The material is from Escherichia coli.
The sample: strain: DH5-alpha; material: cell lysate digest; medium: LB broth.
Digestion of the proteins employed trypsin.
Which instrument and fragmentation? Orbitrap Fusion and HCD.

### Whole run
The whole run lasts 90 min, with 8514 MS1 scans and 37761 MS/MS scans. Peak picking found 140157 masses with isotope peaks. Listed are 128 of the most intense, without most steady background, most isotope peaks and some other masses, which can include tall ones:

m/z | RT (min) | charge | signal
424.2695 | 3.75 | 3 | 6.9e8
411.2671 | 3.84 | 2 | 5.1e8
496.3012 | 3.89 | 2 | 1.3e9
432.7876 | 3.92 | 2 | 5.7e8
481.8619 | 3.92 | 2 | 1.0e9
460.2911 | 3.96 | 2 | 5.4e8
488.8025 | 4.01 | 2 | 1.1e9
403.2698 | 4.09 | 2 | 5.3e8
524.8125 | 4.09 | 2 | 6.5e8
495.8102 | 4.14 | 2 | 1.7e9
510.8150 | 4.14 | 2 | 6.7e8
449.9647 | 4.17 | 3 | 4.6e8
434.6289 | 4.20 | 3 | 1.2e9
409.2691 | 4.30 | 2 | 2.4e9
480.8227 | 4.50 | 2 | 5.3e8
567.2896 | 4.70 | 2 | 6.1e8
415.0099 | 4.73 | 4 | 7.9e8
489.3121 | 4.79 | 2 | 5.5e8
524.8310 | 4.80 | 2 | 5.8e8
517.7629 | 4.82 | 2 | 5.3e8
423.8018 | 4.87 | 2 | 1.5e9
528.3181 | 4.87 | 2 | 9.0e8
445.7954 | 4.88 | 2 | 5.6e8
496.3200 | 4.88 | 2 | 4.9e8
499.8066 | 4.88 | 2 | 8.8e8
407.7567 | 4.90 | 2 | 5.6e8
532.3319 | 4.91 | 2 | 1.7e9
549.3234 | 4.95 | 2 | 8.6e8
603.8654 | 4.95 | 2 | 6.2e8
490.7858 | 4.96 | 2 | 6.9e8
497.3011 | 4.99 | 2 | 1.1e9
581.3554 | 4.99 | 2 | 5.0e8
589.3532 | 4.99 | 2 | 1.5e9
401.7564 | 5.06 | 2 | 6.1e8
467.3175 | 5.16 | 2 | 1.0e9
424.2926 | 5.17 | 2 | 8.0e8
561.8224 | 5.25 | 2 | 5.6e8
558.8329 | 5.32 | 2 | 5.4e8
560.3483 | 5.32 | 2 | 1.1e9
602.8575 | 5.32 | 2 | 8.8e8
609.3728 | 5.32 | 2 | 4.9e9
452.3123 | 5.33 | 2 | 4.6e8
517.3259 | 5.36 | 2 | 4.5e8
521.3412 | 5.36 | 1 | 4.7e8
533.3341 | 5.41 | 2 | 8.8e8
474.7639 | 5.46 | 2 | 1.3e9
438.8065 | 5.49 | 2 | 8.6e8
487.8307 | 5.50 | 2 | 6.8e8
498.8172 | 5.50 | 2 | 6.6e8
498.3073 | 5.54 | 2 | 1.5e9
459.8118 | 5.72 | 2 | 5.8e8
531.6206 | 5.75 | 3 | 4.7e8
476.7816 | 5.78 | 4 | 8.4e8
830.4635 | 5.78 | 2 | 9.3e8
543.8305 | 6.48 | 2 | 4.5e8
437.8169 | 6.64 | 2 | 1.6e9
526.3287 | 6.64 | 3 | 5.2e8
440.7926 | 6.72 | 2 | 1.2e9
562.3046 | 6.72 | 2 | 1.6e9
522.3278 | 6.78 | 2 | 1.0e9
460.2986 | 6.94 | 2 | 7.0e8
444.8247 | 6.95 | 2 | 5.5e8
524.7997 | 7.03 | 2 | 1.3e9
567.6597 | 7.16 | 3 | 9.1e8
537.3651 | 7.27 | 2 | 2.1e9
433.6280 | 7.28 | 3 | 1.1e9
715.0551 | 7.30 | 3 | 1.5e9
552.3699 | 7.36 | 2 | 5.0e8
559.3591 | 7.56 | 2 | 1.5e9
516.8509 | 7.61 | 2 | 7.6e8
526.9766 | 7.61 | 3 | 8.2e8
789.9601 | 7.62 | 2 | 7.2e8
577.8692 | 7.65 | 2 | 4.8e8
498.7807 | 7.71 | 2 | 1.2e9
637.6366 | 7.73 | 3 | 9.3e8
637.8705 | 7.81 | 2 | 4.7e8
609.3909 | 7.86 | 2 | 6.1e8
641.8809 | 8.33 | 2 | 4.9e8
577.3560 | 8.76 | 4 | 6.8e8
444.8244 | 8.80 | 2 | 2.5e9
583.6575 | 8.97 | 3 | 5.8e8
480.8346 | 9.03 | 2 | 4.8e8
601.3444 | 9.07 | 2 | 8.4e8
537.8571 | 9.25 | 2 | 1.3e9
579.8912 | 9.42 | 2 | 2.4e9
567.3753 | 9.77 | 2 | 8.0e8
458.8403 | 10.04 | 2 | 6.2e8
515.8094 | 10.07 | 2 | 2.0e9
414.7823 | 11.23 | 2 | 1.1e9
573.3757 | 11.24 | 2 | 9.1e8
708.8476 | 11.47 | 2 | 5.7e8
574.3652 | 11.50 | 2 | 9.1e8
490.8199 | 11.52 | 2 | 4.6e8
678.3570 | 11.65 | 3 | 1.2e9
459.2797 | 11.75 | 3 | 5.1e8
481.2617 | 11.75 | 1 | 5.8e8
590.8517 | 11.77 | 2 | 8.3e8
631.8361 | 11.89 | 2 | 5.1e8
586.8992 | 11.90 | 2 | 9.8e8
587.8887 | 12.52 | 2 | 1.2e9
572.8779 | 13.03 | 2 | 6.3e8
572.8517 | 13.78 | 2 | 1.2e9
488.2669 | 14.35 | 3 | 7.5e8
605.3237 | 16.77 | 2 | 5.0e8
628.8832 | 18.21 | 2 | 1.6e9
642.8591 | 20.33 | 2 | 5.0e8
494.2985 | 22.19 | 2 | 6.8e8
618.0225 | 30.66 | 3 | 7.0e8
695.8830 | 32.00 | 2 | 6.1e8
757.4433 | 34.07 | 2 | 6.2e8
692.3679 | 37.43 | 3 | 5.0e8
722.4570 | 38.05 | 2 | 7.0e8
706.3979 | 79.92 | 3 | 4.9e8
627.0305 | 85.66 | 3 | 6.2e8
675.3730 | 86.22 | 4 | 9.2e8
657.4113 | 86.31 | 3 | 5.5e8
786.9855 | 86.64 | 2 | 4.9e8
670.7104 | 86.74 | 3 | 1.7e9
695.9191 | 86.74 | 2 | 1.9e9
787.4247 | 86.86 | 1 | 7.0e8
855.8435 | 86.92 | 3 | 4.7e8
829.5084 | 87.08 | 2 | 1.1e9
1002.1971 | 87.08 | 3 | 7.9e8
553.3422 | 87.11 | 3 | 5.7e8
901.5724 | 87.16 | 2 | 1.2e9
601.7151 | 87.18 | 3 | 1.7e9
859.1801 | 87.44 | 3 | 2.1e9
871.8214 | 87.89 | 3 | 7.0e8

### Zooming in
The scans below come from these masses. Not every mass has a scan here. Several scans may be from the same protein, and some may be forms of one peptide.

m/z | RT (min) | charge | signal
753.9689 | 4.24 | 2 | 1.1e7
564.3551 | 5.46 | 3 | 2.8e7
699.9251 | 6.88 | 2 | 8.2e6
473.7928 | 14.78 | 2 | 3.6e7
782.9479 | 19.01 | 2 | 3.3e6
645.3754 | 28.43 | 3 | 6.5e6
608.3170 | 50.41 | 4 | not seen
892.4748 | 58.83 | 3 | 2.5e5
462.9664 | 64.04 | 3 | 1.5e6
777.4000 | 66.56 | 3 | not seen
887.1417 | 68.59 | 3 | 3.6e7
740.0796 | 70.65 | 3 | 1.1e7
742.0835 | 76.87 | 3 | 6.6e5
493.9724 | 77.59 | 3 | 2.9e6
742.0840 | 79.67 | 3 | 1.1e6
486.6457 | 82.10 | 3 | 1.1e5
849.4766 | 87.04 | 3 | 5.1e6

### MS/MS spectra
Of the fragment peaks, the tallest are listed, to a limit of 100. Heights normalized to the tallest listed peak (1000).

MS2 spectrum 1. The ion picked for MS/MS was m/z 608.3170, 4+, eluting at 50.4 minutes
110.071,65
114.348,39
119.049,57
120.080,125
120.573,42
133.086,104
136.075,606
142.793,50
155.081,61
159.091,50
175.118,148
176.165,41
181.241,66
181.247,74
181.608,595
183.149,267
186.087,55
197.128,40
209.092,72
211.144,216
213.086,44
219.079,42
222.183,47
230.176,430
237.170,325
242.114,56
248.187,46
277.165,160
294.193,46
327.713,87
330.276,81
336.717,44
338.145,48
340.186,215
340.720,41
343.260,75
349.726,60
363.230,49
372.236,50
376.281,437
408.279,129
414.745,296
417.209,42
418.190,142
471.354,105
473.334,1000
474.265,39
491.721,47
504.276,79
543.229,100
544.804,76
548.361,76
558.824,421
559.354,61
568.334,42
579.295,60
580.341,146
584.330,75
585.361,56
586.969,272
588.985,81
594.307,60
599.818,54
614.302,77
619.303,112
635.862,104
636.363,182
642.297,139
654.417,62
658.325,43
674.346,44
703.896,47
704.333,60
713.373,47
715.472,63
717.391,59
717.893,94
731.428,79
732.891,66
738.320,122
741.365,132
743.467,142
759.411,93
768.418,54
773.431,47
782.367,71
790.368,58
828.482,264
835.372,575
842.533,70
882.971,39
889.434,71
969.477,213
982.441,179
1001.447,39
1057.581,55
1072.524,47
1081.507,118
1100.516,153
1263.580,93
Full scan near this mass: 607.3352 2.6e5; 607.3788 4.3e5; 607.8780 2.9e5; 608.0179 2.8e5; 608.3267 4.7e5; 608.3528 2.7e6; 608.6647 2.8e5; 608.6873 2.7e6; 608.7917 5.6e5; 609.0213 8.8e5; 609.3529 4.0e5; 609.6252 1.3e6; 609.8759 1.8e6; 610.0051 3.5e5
Candidates, best first:
- GQYGHVVIDMYPLEPGSNPK(tmt) | firm
Protein: Elongation factor G (fusA, P0A6N0)
What each peak is:
376.281  y1 +K(tmt)
473.334  y2 +P
237.170  y2^2
294.193  y3^2 +N
731.428  y5 +GS
828.482  y6 +P
414.745  y6^2
584.330  y9^2 +PLE
186.087  b2 +GQ
543.229  b5 +YGH
642.297  b6 +V
741.365  b7 +V
969.477  b9 +ID
1100.516  b10 +M
1263.580  b11 +Y
614.302  a6
713.373  a7
1072.524  a10
242.114  internal PGS
340.186  internal PLE
110.071  imm H
136.075  imm Y

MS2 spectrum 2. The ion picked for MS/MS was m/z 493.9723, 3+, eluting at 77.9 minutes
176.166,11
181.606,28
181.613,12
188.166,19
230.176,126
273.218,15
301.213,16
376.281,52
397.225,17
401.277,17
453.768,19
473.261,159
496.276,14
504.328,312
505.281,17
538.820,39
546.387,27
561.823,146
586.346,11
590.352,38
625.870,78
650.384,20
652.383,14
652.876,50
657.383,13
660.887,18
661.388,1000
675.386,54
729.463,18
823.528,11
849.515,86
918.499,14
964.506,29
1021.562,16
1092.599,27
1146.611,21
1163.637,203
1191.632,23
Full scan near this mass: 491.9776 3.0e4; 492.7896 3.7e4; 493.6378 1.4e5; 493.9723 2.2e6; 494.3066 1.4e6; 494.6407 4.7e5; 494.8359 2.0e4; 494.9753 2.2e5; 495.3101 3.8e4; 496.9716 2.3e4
Candidates, best first: not identified

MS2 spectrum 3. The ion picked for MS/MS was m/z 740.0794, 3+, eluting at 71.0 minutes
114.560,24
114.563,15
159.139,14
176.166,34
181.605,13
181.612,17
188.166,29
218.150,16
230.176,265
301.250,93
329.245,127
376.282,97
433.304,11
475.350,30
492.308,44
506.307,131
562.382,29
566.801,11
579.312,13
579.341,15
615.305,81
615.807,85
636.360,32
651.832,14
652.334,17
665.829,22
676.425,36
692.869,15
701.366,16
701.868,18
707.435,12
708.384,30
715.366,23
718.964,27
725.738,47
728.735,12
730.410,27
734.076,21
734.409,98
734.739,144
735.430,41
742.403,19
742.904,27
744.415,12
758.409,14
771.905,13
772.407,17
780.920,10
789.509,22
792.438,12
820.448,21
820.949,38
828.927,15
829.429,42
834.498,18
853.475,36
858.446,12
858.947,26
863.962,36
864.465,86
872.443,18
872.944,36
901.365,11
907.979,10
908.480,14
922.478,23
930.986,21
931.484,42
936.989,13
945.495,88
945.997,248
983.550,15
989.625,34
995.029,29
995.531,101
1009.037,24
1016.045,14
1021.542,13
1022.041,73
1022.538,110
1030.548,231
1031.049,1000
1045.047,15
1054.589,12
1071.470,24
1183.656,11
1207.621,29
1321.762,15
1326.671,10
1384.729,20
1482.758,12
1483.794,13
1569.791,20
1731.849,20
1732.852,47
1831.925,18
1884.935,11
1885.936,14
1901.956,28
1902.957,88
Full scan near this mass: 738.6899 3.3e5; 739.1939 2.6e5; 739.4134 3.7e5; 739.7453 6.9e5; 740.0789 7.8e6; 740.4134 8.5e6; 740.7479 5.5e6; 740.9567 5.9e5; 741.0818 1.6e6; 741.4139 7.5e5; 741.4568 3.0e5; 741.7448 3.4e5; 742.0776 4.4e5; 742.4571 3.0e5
Candidates, best first:
- (tmt)-VYSGVVNSGDTVLNSVK(tmt) and a sodium ion in place of a proton (+21.982 Da), position not fixed by the fragments | good
Protein: Elongation factor G (fusA, P0A6N0)
What each peak is:
376.282  y1 +K(tmt)
475.350  y2 +V
562.382  y3 +S
676.425  y4 +N
789.509  y5 +L
989.625  y7 +TV
1183.656  y9 +GD(na)
1384.729  y11 +NS
692.869  y11^2
1483.794  y12 +V
742.403  y12^2
820.448  y14^2 +GV
863.962  y15^2 +S
945.495  y16^2 +Y
329.245  b1 +(tmt)-V
492.308  b2 +Y
579.341  b3 +S
636.360  b4 +G
735.430  b5 +V
834.498  b6 +V
936.989  y16-17^2
301.250  a1
707.435  a5
734.076  precursor-18^3
734.409  precursor-17^3
734.739  precursor-17^3 iso1
742.904  y12^2 iso1
820.949  y14^2 iso1

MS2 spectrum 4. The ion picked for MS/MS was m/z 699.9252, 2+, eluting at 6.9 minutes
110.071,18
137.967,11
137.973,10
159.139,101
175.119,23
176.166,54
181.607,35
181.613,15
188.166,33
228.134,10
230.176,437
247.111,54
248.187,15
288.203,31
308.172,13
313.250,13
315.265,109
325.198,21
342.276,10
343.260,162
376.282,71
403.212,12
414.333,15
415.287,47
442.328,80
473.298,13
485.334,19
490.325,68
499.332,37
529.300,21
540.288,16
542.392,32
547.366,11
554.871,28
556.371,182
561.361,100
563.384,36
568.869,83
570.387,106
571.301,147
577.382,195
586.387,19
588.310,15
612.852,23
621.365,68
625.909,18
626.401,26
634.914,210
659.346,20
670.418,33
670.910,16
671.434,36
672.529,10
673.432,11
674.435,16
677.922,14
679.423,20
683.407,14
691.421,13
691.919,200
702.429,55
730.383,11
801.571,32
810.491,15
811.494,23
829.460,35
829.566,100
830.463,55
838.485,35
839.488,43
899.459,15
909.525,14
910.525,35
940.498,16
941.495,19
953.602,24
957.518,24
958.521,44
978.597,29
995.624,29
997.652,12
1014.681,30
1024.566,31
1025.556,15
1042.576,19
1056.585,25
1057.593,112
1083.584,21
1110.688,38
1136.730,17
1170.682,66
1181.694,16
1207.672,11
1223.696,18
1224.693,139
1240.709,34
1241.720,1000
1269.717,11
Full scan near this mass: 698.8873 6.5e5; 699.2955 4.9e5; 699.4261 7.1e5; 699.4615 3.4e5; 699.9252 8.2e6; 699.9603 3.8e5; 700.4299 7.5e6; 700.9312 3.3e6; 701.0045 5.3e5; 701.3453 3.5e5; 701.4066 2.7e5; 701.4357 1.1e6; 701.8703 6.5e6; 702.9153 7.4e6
Candidates, best first:
- (tmt)-IVQMHANK(tmt) | good
Protein: Elongation factor G (fusA, P0A6N0)
What each peak is:
376.282  y1 +K(tmt)
490.325  y2 +N
561.361  y3 +A
829.460  y5 +MH
957.518  y6 +Q
1056.585  y7 +V
343.260  b1 +(tmt)-I
442.328  b2 +V
570.387  b3 +Q
838.485  b5 +MH
909.525  b6 +A
473.298  y2-17
940.498  y6-17
683.407  b4-18
315.265  a1
414.333  a2
542.392  a3
810.491  a5
691.421  precursor-17^2
110.071  imm H
941.495  y6-17 iso1

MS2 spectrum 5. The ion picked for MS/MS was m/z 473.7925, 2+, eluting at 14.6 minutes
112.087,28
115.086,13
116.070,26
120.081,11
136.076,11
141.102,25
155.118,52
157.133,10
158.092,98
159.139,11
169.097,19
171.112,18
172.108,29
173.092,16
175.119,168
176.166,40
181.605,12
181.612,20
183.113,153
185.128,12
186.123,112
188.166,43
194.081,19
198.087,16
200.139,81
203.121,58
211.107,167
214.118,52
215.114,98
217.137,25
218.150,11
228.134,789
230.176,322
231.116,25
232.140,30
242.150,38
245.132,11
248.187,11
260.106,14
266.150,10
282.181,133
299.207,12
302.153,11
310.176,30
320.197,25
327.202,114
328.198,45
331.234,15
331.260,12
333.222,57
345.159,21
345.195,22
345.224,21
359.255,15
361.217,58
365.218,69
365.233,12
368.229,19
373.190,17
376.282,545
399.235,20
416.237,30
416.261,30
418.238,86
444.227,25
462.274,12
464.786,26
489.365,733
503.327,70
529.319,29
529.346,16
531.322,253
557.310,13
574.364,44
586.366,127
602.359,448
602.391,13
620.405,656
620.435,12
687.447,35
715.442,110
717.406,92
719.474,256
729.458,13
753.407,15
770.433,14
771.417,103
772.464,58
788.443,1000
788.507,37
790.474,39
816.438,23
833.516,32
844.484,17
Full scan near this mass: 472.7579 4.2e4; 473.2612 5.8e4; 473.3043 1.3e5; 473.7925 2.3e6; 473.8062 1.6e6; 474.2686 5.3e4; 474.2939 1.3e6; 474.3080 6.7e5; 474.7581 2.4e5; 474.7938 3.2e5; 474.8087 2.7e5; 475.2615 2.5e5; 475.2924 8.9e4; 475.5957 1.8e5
Candidates, best first:
- (tmt)-MGLALGR | firm
Protein: Elongation factor G (fusA, P0A6N0)
What each peak is:
175.119  y1 +R
232.140  y2 +G
345.224  y3 +L
416.261  y4 +A
529.346  y5 +L
586.366  y6 +G
361.217  b1 +(tmt)-M
418.238  b2 +G
531.322  b3 +L
602.359  b4 +A
715.442  b5 +L
772.464  b6 +G
158.092  y1-17
215.114  y2-17
328.198  y3-17
399.235  y4-17
333.222  a1
503.327  a3
574.364  a4
687.447  a5
464.786  precursor-18^2
242.150  internal GLA
112.087  imm R-17

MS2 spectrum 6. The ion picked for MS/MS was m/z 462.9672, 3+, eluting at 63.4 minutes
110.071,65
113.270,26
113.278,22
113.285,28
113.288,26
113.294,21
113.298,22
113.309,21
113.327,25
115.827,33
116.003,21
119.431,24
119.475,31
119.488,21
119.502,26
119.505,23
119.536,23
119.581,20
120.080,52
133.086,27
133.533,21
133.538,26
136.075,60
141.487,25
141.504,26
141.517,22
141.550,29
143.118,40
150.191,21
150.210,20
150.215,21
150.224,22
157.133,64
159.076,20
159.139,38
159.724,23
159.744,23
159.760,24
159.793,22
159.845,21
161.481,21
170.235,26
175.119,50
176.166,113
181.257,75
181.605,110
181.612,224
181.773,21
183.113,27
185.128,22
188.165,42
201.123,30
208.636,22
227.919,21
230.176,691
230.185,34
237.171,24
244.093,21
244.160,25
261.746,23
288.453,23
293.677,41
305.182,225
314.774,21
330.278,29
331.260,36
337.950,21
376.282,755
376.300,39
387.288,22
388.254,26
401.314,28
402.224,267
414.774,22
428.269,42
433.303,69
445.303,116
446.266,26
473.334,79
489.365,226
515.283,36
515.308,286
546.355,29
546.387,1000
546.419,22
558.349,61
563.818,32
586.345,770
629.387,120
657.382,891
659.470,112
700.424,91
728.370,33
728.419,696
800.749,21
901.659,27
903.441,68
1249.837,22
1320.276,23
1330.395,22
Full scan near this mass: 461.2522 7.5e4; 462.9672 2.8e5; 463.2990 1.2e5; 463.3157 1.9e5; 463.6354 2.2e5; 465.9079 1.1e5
Candidates, best first:
- (tmt)-GDIAAAIGLK(tmt) | firm
Protein: Elongation factor G (fusA, P0A6N0)
What each peak is:
376.282  y1 +K(tmt)
489.365  y2 +L
546.387  y3 +G
659.470  y4 +I
402.224  b2 +(tmt)-GD
515.308  b3 +I
586.345  b4 +A
657.382  b5 +A
728.419  b6 +A
558.349  a4
629.387  a5
700.424  a6

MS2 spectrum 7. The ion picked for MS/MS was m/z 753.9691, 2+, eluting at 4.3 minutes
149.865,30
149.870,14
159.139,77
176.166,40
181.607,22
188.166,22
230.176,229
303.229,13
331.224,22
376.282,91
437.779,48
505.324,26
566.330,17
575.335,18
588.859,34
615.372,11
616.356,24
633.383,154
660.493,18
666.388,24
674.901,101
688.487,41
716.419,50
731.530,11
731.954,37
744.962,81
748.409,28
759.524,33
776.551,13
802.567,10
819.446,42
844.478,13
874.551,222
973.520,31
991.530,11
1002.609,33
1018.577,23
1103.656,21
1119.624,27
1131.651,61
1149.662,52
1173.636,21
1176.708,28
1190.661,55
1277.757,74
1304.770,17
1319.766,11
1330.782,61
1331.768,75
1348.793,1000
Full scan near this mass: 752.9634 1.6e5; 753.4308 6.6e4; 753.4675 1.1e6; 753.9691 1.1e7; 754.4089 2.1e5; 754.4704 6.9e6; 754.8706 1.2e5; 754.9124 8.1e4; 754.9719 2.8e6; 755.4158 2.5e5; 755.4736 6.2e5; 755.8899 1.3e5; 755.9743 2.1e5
Candidates, best first:
- (tmt)-TK(tmt)ADQEK(tmt) | firm
Protein: Elongation factor G (fusA, P0A6N0)
What each peak is:
376.282  y1 +K(tmt)
505.324  y2 +E
633.383  y3 +Q
748.409  y4 +D
819.446  y5 +A
1176.708  y6 +K(tmt)
588.859  y6^2
331.224  b1 +(tmt)-T
688.487  b2 +K(tmt)
759.524  b3 +A
874.551  b4 +D
437.779  b4^2
1002.609  b5 +Q
1131.651  b6 +E
566.330  b6^2
615.372  y3-18
616.356  y3-17
303.229  a1
660.493  a2
731.530  a3
1103.656  a6
744.962  precursor-18^2

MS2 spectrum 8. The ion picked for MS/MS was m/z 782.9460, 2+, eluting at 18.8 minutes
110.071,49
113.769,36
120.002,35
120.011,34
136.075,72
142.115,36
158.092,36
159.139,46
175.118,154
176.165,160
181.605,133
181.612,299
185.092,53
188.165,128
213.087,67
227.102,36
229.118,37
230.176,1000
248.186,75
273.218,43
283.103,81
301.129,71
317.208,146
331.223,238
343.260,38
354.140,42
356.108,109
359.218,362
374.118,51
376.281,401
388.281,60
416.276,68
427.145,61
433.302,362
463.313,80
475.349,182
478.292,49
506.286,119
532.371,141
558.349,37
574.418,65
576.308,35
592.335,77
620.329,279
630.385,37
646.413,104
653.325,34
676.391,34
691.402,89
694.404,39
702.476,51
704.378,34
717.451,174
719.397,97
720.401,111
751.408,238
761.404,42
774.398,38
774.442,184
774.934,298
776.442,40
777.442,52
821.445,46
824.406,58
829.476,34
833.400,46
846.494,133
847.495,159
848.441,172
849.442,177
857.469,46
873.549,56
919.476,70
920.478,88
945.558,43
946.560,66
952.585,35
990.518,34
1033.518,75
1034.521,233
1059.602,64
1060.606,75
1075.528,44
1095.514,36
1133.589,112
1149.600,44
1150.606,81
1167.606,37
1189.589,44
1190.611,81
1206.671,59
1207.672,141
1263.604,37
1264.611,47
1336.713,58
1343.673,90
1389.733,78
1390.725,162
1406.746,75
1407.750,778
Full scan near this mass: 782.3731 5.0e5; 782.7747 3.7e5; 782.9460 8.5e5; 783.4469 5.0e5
Candidates, best first:
- (tmt)-EFNVEANVGK(tmt) | firm
Protein: Elongation factor G (fusA, P0A6N0)
What each peak is:
376.281  y1 +K(tmt)
433.302  y2 +G
532.371  y3 +V
646.413  y4 +N
717.451  y5 +A
846.494  y6 +E
945.558  y7 +V
1059.602  y8 +N
1206.671  y9 +F
359.218  b1 +(tmt)-E
506.286  b2 +F
620.329  b3 +N
719.397  b4 +V
848.441  b5 +E
919.476  b6 +A
1033.518  b7 +N
1189.589  b9 +VG
416.276  y2-17
829.476  y6-17
331.223  a1
478.292  a2
592.335  a3
691.402  a4
774.442  precursor-17^2
849.442  b5 iso1
1060.606  y8 iso1

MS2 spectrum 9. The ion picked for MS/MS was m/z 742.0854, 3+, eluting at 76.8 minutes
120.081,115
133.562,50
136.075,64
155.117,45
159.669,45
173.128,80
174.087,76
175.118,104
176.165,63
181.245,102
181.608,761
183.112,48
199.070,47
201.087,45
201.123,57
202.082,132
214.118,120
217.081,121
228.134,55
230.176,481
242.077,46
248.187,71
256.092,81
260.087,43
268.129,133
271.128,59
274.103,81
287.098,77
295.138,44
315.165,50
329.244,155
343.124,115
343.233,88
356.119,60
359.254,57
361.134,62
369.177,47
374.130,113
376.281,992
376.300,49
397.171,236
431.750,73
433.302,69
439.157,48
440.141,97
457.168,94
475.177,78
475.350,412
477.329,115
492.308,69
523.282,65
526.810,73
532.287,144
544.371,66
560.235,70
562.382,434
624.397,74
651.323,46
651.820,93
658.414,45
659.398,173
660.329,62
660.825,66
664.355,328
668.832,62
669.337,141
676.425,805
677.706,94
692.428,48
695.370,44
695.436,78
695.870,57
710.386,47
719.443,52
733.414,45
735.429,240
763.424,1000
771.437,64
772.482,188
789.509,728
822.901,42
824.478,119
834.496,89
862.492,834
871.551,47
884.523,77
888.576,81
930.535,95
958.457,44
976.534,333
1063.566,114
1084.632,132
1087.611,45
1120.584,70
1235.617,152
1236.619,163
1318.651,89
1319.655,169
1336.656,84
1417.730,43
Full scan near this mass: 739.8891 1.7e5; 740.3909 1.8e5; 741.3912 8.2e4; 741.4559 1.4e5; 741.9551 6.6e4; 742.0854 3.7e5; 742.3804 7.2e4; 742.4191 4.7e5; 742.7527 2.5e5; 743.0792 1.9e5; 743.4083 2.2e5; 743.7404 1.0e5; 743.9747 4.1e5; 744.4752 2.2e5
Compared with scan 3, the neutral mass is about 6.02 Da heavier. Shared peaks include scan 3's b1, b2, y1, y2, y3, y4 and y5.
Candidates, best first:
- (tmt)-VYS(fo)GVVNSGDTVLNSVK(tmt) | good
Protein: Elongation factor G (fusA, P0A6N0)
What each peak is:
376.281  y1 +K(tmt)
475.350  y2 +V
562.382  y3 +S
676.425  y4 +N
789.509  y5 +L
888.576  y6 +V
329.244  b1 +(tmt)-V
492.308  b2 +Y
664.355  b4 +S(fo)G
763.424  b5 +V
862.492  b6 +V
976.534  b7 +N
1063.566  b8 +S
1120.584  b9 +G
1235.617  b10 +D
1336.656  b11 +T
359.254  y1-17
544.371  y3-18
658.414  y4-18
659.398  y4-17
772.482  y5-17
871.551  y6-17
1087.611  y8-17
1318.651  b11-18
1319.655  b11-17
1417.730  b12-18
735.429  a5
834.496  a6
173.128  internal TV-28
174.087  internal NS-28
183.112  internal TV-18
201.123  internal TV
202.082  internal NS
214.118  internal VN
217.081  internal DT
228.134  internal LN
242.077  internal SGD-18
256.092  internal GDT-18
260.087  internal SGD
274.103  internal GDT
136.075  imm Y
1236.619  b10 iso1

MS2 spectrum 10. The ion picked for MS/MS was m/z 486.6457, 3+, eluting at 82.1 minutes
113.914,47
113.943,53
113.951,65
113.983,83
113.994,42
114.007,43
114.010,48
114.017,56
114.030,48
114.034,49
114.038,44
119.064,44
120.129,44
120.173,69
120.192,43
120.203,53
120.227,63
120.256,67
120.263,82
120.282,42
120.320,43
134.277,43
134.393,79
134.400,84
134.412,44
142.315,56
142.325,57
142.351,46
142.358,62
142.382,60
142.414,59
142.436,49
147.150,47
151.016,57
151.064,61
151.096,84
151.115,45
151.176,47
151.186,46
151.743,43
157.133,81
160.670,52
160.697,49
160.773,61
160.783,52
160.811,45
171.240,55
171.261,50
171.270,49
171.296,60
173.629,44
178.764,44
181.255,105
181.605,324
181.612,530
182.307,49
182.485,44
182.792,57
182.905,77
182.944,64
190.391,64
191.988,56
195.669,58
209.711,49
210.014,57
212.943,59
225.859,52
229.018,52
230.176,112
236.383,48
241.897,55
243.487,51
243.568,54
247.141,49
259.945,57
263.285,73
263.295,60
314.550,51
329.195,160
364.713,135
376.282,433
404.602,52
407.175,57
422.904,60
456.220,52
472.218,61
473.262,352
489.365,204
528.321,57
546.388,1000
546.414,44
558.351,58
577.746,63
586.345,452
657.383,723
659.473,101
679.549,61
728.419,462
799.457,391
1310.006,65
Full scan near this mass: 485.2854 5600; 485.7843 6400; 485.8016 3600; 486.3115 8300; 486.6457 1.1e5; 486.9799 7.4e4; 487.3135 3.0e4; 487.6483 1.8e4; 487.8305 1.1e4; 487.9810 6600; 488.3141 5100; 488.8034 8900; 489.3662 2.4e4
Relative to scan 6, this peptide measures about 71.04 Da heavier. Recurring here: that scan's y1, y2, y3 and y4. Moved by the same mass: that scan's b2 to 473.262 (b3 here), b3 to 586.345 (b4 here), b4 to 657.383 (b5 here), b5 to 728.419 (b6 here), b6 to 799.457 (b7 here).
Candidates, best first:
- (tmt)-AGDIAAAIGLK(tmt) | firm
Protein: Elongation factor G (fusA, P0A6N0)
What each peak is:
376.282  y1 +K(tmt)
489.365  y2 +L
546.388  y3 +G
659.473  y4 +I
473.262  b3 +(tmt)-AGD
586.345  b4 +I
657.383  b5 +A
728.419  b6 +A
799.457  b7 +A
558.351  a4

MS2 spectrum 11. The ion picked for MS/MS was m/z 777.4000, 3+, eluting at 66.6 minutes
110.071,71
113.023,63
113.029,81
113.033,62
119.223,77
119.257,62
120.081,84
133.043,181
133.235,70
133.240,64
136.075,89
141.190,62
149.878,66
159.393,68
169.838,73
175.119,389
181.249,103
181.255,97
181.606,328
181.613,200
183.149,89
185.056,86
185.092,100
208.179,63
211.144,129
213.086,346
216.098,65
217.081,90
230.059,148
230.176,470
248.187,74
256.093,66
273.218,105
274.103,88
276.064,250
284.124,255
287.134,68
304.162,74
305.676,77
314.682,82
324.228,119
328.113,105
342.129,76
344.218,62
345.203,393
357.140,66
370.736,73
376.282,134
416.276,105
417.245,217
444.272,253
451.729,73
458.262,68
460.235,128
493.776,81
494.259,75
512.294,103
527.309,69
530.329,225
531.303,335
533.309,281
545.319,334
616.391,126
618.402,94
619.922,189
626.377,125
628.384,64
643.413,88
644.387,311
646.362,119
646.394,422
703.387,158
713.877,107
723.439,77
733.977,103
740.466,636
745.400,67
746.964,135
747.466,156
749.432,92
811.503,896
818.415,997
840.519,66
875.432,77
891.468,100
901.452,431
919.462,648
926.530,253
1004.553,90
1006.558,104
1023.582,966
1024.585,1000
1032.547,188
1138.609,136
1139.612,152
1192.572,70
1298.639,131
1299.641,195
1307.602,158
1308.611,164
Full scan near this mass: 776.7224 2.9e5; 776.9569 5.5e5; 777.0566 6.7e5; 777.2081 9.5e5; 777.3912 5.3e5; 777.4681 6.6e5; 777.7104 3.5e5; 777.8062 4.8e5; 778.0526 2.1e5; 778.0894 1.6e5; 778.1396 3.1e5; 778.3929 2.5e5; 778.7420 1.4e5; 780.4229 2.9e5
Candidates, best first:
- (tmt)-DVTTGDTLC(cam)DPDAPIILER | firm
Protein: Elongation factor G (fusA, P0A6N0)
What each peak is:
175.119  y1 +R
304.162  y2 +E
417.245  y3 +L
530.329  y4 +I
643.413  y5 +I
740.466  y6 +P
370.736  y6^2
811.503  y7 +A
926.530  y8 +D
1023.582  y9 +P
512.294  y9^2
1138.609  y10 +D
1298.639  y11 +C(cam)
545.319  b3 +(tmt)-DVT
646.362  b4 +T
703.387  b5 +G
818.415  b6 +D
919.462  b7 +T
1032.547  b8 +L
1192.572  b9 +C(cam)
1307.602  b10 +D
287.134  y2-17
723.439  y6-17
1006.558  y9-17
901.452  b7-18
891.468  a7
183.149  internal PI-28
185.092  internal DP-28
211.144  internal PI
213.086  internal DP
217.081  internal DT
256.093  internal TGD-18
274.103  internal TGD
276.064  internal C(cam)D
284.124  internal PDA
324.228  internal PII
328.113  internal DPD
494.259  internal PDAPI
133.043  imm C(cam)
1024.585  y9 iso1
1139.612  y10 iso1
1299.641  y11 iso1
1308.611  b10 iso1

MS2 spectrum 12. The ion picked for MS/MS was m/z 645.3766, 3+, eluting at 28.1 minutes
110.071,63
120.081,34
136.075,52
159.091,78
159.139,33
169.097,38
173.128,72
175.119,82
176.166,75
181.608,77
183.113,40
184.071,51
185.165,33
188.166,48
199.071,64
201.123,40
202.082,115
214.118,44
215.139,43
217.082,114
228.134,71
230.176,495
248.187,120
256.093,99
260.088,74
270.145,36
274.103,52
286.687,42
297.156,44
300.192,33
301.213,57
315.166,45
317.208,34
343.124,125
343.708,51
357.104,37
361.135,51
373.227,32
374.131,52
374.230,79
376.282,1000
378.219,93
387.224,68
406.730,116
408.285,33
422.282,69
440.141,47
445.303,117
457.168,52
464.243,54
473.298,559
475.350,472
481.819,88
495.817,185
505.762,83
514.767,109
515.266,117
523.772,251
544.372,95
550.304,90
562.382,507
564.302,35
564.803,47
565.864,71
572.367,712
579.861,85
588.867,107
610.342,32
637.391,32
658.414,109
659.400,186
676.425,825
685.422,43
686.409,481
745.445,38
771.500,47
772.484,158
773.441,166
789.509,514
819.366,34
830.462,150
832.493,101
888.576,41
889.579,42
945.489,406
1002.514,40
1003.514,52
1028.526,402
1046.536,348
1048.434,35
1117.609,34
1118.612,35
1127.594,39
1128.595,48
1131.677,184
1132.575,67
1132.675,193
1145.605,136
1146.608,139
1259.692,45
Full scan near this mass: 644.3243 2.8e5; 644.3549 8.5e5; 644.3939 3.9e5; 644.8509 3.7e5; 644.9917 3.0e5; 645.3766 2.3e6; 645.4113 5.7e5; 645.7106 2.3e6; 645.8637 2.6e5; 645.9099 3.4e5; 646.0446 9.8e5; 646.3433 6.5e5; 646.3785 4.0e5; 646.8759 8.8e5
Relative to scan 3, this peptide measures about 284.11 Da lighter. Shared peaks include scan 3's y1, y2, y3, y4 and y5.
Candidates, best first:
- (tmt)-SGVVNSGDTVLNSVK(tmt) | firm
Protein: Elongation factor G (fusA, P0A6N0)
What each peak is:
376.282  y1 +K(tmt)
475.350  y2 +V
562.382  y3 +S
676.425  y4 +N
789.509  y5 +L
888.576  y6 +V
317.208  b1 +(tmt)-S
374.230  b2 +G
473.298  b3 +V
572.367  b4 +V
686.409  b5 +N
773.441  b6 +S
830.462  b7 +G
945.489  b8 +D
1046.536  b9 +T
1145.605  b10 +V
544.372  y3-18
658.414  y4-18
659.400  y4-17
771.500  y5-18
772.484  y5-17
1028.526  b9-18
1127.594  b10-18
1128.595  b10-17
445.303  a3
745.445  a6
1117.609  a10
173.128  internal TV-28
183.113  internal TV-18
184.071  internal NS-18
199.071  internal DT-18
201.123  internal TV
202.082  internal NS
214.118  internal VN
217.082  internal DT
228.134  internal LN
256.093  internal GDT-18
260.088  internal SGD
274.103  internal GDT
297.156  internal LNS-18
315.166  internal LNS
889.579  y6 iso1
1118.612  a10 iso1
1146.608  b10 iso1

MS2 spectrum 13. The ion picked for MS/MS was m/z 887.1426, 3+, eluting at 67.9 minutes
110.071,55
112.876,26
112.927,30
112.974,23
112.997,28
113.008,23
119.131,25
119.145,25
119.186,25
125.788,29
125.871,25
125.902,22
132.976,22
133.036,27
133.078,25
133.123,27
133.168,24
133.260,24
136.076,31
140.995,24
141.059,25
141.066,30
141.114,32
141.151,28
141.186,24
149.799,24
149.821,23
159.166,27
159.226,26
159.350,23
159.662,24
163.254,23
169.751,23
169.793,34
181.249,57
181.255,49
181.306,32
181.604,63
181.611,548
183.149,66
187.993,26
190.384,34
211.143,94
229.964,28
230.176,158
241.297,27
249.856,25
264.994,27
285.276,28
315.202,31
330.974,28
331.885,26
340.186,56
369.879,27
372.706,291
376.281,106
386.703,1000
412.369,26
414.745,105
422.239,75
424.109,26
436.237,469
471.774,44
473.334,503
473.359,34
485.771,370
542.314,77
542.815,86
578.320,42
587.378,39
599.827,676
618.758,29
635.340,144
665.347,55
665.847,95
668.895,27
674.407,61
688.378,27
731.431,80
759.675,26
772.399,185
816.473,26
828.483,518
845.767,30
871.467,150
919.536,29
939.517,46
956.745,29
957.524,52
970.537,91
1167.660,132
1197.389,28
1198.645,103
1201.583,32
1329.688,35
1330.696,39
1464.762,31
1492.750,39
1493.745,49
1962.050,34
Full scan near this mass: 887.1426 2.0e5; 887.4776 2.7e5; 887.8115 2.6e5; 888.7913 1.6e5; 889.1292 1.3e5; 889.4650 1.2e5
Relative to scan 1, the neutral mass is about 229.17 Da heavier. Recurring here: scan 1's y1, y2, y5, y6 and y6^2. Moved by the same mass: that scan's b5 to 772.399, b6 to 871.467, b7 to 970.537, b9 to 1198.645, b10 to 1329.688.
Candidates, best first:
- (tmt)-GQYGHVVIDMYPLEPGSNPK(tmt) | firm
Protein: Elongation factor G (fusA, P0A6N0)
What each peak is:
376.281  y1 +K(tmt)
473.334  y2 +P
587.378  y3 +N
674.407  y4 +S
731.431  y5 +G
828.483  y6 +P
414.745  y6^2
957.524  y7 +E
1167.660  y9 +PL
578.320  b3 +(tmt)-GQY
635.340  b4 +G
772.399  b5 +H
386.703  b5^2
871.467  b6 +V
436.237  b6^2
970.537  b7 +V
485.771  b7^2
542.314  b8^2 +I
1198.645  b9 +D
599.827  b9^2
1329.688  b10 +M
665.347  b10^2
1492.750  b11 +Y
939.517  y7-18
1464.762  a11
183.149  internal PL-28
211.143  internal PL
340.186  internal PLE
110.071  imm H
136.076  imm Y
542.815  b8^2 iso1
1330.696  b10 iso1
1493.745  b11 iso1

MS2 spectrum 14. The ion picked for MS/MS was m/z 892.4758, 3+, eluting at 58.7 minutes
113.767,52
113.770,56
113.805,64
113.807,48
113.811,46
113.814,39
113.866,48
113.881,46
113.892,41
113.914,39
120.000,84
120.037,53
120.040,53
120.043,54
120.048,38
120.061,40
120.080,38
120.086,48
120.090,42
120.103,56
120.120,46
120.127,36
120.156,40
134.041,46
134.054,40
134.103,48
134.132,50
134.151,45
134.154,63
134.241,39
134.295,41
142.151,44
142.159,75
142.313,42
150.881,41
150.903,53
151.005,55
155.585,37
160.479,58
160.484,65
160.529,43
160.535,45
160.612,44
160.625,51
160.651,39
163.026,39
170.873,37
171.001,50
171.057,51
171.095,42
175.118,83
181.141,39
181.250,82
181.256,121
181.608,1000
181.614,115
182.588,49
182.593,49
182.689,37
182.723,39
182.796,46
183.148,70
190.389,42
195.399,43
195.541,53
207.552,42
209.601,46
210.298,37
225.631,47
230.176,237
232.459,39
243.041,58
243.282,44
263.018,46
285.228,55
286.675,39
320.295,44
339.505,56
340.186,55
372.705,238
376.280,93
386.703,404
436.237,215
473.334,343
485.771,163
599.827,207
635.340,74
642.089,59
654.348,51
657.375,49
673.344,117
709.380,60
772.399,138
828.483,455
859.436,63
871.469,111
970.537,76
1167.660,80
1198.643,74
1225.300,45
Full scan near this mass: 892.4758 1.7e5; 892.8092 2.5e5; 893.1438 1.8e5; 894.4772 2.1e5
Compared with scan 13, this peptide measures about 16.00 Da heavier. Recurring here: that scan's b7, b7^2, b9, b9^2, y1, y2, y6 and y9. Moved by the same mass, divided by the ion's charge: that scan's b10^2 to 673.344.
Candidates, best first:
- (tmt)-GQYGHVVIDM(ox)YPLEPGSNPK(tmt) | firm
Protein: Elongation factor G (fusA, P0A6N0)
What each peak is:
376.280  y1 +K(tmt)
473.334  y2 +P
828.483  y6
1167.660  y9 +PLE
635.340  b4
772.399  b5 +H
386.703  b5^2
871.469  b6 +V
436.237  b6^2
970.537  b7 +V
485.771  b7^2
1198.643  b9 +ID
599.827  b9^2
673.344  b10^2 +M(ox)
657.375  y4-17

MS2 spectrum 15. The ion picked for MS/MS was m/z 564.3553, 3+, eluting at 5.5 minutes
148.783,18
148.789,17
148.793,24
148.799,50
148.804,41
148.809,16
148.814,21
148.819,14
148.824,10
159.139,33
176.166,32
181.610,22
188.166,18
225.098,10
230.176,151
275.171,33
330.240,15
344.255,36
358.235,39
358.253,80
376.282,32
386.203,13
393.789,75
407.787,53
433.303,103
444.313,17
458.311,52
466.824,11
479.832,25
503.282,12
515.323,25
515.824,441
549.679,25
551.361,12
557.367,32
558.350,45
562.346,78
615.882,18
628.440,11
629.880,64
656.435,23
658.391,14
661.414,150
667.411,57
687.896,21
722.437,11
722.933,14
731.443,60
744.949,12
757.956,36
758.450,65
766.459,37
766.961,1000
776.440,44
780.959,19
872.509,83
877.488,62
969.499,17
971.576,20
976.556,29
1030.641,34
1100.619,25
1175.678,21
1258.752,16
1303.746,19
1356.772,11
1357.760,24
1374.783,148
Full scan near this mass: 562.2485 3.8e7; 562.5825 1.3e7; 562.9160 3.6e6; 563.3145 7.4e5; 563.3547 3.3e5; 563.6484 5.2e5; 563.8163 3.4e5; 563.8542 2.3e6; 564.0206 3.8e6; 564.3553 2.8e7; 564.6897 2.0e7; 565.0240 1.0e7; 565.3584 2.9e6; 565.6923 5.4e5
Candidates, best first:
- (tmt)-QK(tmt)VTDVEGK(tmt) | firm
Protein: Elongation factor G (fusA, P0A6N0)
What each peak is:
376.282  y1 +K(tmt)
433.303  y2 +G
562.346  y3 +E
661.414  y4 +V
776.440  y5 +D
877.488  y6 +T
976.556  y7 +V
667.411  y8^2 +K(tmt)
358.235  b1 +(tmt)-Q
358.253  b2^2 +K(tmt)
407.787  b3^2 +V
458.311  b4^2 +T
1030.641  b5 +D
515.824  b5^2
1258.752  b7 +VE
629.880  b7^2
658.391  b8^2 +G
330.240  a1
558.350  precursor-18^3

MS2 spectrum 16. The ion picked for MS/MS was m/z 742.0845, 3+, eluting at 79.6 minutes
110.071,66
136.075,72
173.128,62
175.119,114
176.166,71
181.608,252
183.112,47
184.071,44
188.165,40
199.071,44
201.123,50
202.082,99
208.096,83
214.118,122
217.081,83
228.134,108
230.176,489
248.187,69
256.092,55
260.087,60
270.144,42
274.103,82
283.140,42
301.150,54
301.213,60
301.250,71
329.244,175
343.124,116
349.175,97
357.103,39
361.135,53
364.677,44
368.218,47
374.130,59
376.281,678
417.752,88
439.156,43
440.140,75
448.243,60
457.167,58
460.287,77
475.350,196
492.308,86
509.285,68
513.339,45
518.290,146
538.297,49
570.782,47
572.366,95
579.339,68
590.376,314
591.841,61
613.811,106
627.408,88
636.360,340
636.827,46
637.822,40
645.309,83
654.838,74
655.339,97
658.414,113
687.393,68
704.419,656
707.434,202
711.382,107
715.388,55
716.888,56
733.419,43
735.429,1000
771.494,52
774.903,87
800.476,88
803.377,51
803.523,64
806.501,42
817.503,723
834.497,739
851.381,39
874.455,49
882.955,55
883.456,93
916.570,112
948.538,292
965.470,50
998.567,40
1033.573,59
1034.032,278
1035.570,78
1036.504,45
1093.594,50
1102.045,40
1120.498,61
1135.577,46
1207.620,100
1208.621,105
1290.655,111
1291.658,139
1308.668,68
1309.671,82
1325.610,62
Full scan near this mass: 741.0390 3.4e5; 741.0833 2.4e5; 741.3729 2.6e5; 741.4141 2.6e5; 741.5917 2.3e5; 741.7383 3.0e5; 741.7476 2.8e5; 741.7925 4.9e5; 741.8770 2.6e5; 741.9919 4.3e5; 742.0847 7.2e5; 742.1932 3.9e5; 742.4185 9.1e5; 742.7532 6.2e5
The same precursor as scan 9, but 3 min later. A modification may sit on another residue here, which would move the fragments between the two sites. Recurring here: scan 9's b1, b2, y1 and y2.
Candidates, best first:
- (tmt)-VYSGVVNSGDTVLNS(fo)VK(tmt) | good
Protein: Elongation factor G (fusA, P0A6N0)
What each peak is:
376.281  y1 +K(tmt)
475.350  y2 +V
590.376  y3 +S(fo)
704.419  y4 +N
817.503  y5 +L
916.570  y6 +V
329.244  b1 +(tmt)-V
492.308  b2 +Y
579.339  b3 +S
636.360  b4 +G
735.429  b5 +V
834.497  b6 +V
948.538  b7 +N
1035.570  b8 +S
1207.620  b10 +GD
1308.668  b11 +T
572.366  y3-18
687.393  y4-17
800.476  y5-17
1290.655  b11-18
1291.658  b11-17
301.250  a1
707.434  a5
806.501  a6
173.128  internal TV-28
183.112  internal TV-18
184.071  internal NS-18
199.071  internal DT-18
201.123  internal TV
202.082  internal NS
214.118  internal VN
217.081  internal DT
228.134  internal LN
256.092  internal GDT-18
260.087  internal SGD
274.103  internal GDT
361.135  internal SGDT
136.075  imm Y
1208.621  b10 iso1
1309.671  b11 iso1

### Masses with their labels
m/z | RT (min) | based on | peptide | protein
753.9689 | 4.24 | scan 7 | (tmt)-TK(tmt)ADQEK(tmt) | fusA
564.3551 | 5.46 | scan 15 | (tmt)-QK(tmt)VTDVEGK(tmt) | fusA
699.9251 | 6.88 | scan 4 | (tmt)-IVQMHANK(tmt) | fusA
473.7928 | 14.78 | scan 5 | (tmt)-MGLALGR | fusA
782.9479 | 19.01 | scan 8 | (tmt)-EFNVEANVGK(tmt) | fusA
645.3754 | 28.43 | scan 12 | (tmt)-SGVVNSGDTVLNSVK(tmt) | fusA
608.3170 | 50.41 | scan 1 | GQYGHVVIDMYPLEPGSNPK(tmt) | fusA
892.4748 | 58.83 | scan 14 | (tmt)-GQYGHVVIDM(ox)YPLEPGSNPK(tmt) | fusA
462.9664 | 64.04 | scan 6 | (tmt)-GDIAAAIGLK(tmt) | fusA
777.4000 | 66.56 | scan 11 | (tmt)-DVTTGDTLC(cam)DPDAPIILER | fusA
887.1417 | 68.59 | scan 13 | (tmt)-GQYGHVVIDMYPLEPGSNPK(tmt) | fusA
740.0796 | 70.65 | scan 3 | (tmt)-VYSGVVNSGDTVLNSVK(tmt) with a sodium ion in place of a proton (+21.982 Da) (unlocalised) | fusA
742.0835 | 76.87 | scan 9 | (tmt)-VYS(fo)GVVNSGDTVLNSVK(tmt) | fusA
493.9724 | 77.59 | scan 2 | no label | -
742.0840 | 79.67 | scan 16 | (tmt)-VYSGVVNSGDTVLNS(fo)VK(tmt) | fusA
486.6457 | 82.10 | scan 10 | (tmt)-AGDIAAAIGLK(tmt) | fusA
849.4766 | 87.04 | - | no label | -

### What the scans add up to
- Scans 1, 3, 4, 5, 6, 7, 8, 9, 10, 11, 12, 13, 14, 15 and 16: 11 peptides of Elongation factor G (fusA, P0A6N0). These scans cover residues 338-354, 363-370, 379-408, 424-437, 476-485, 496-504 and 513-532 of its 704 residues.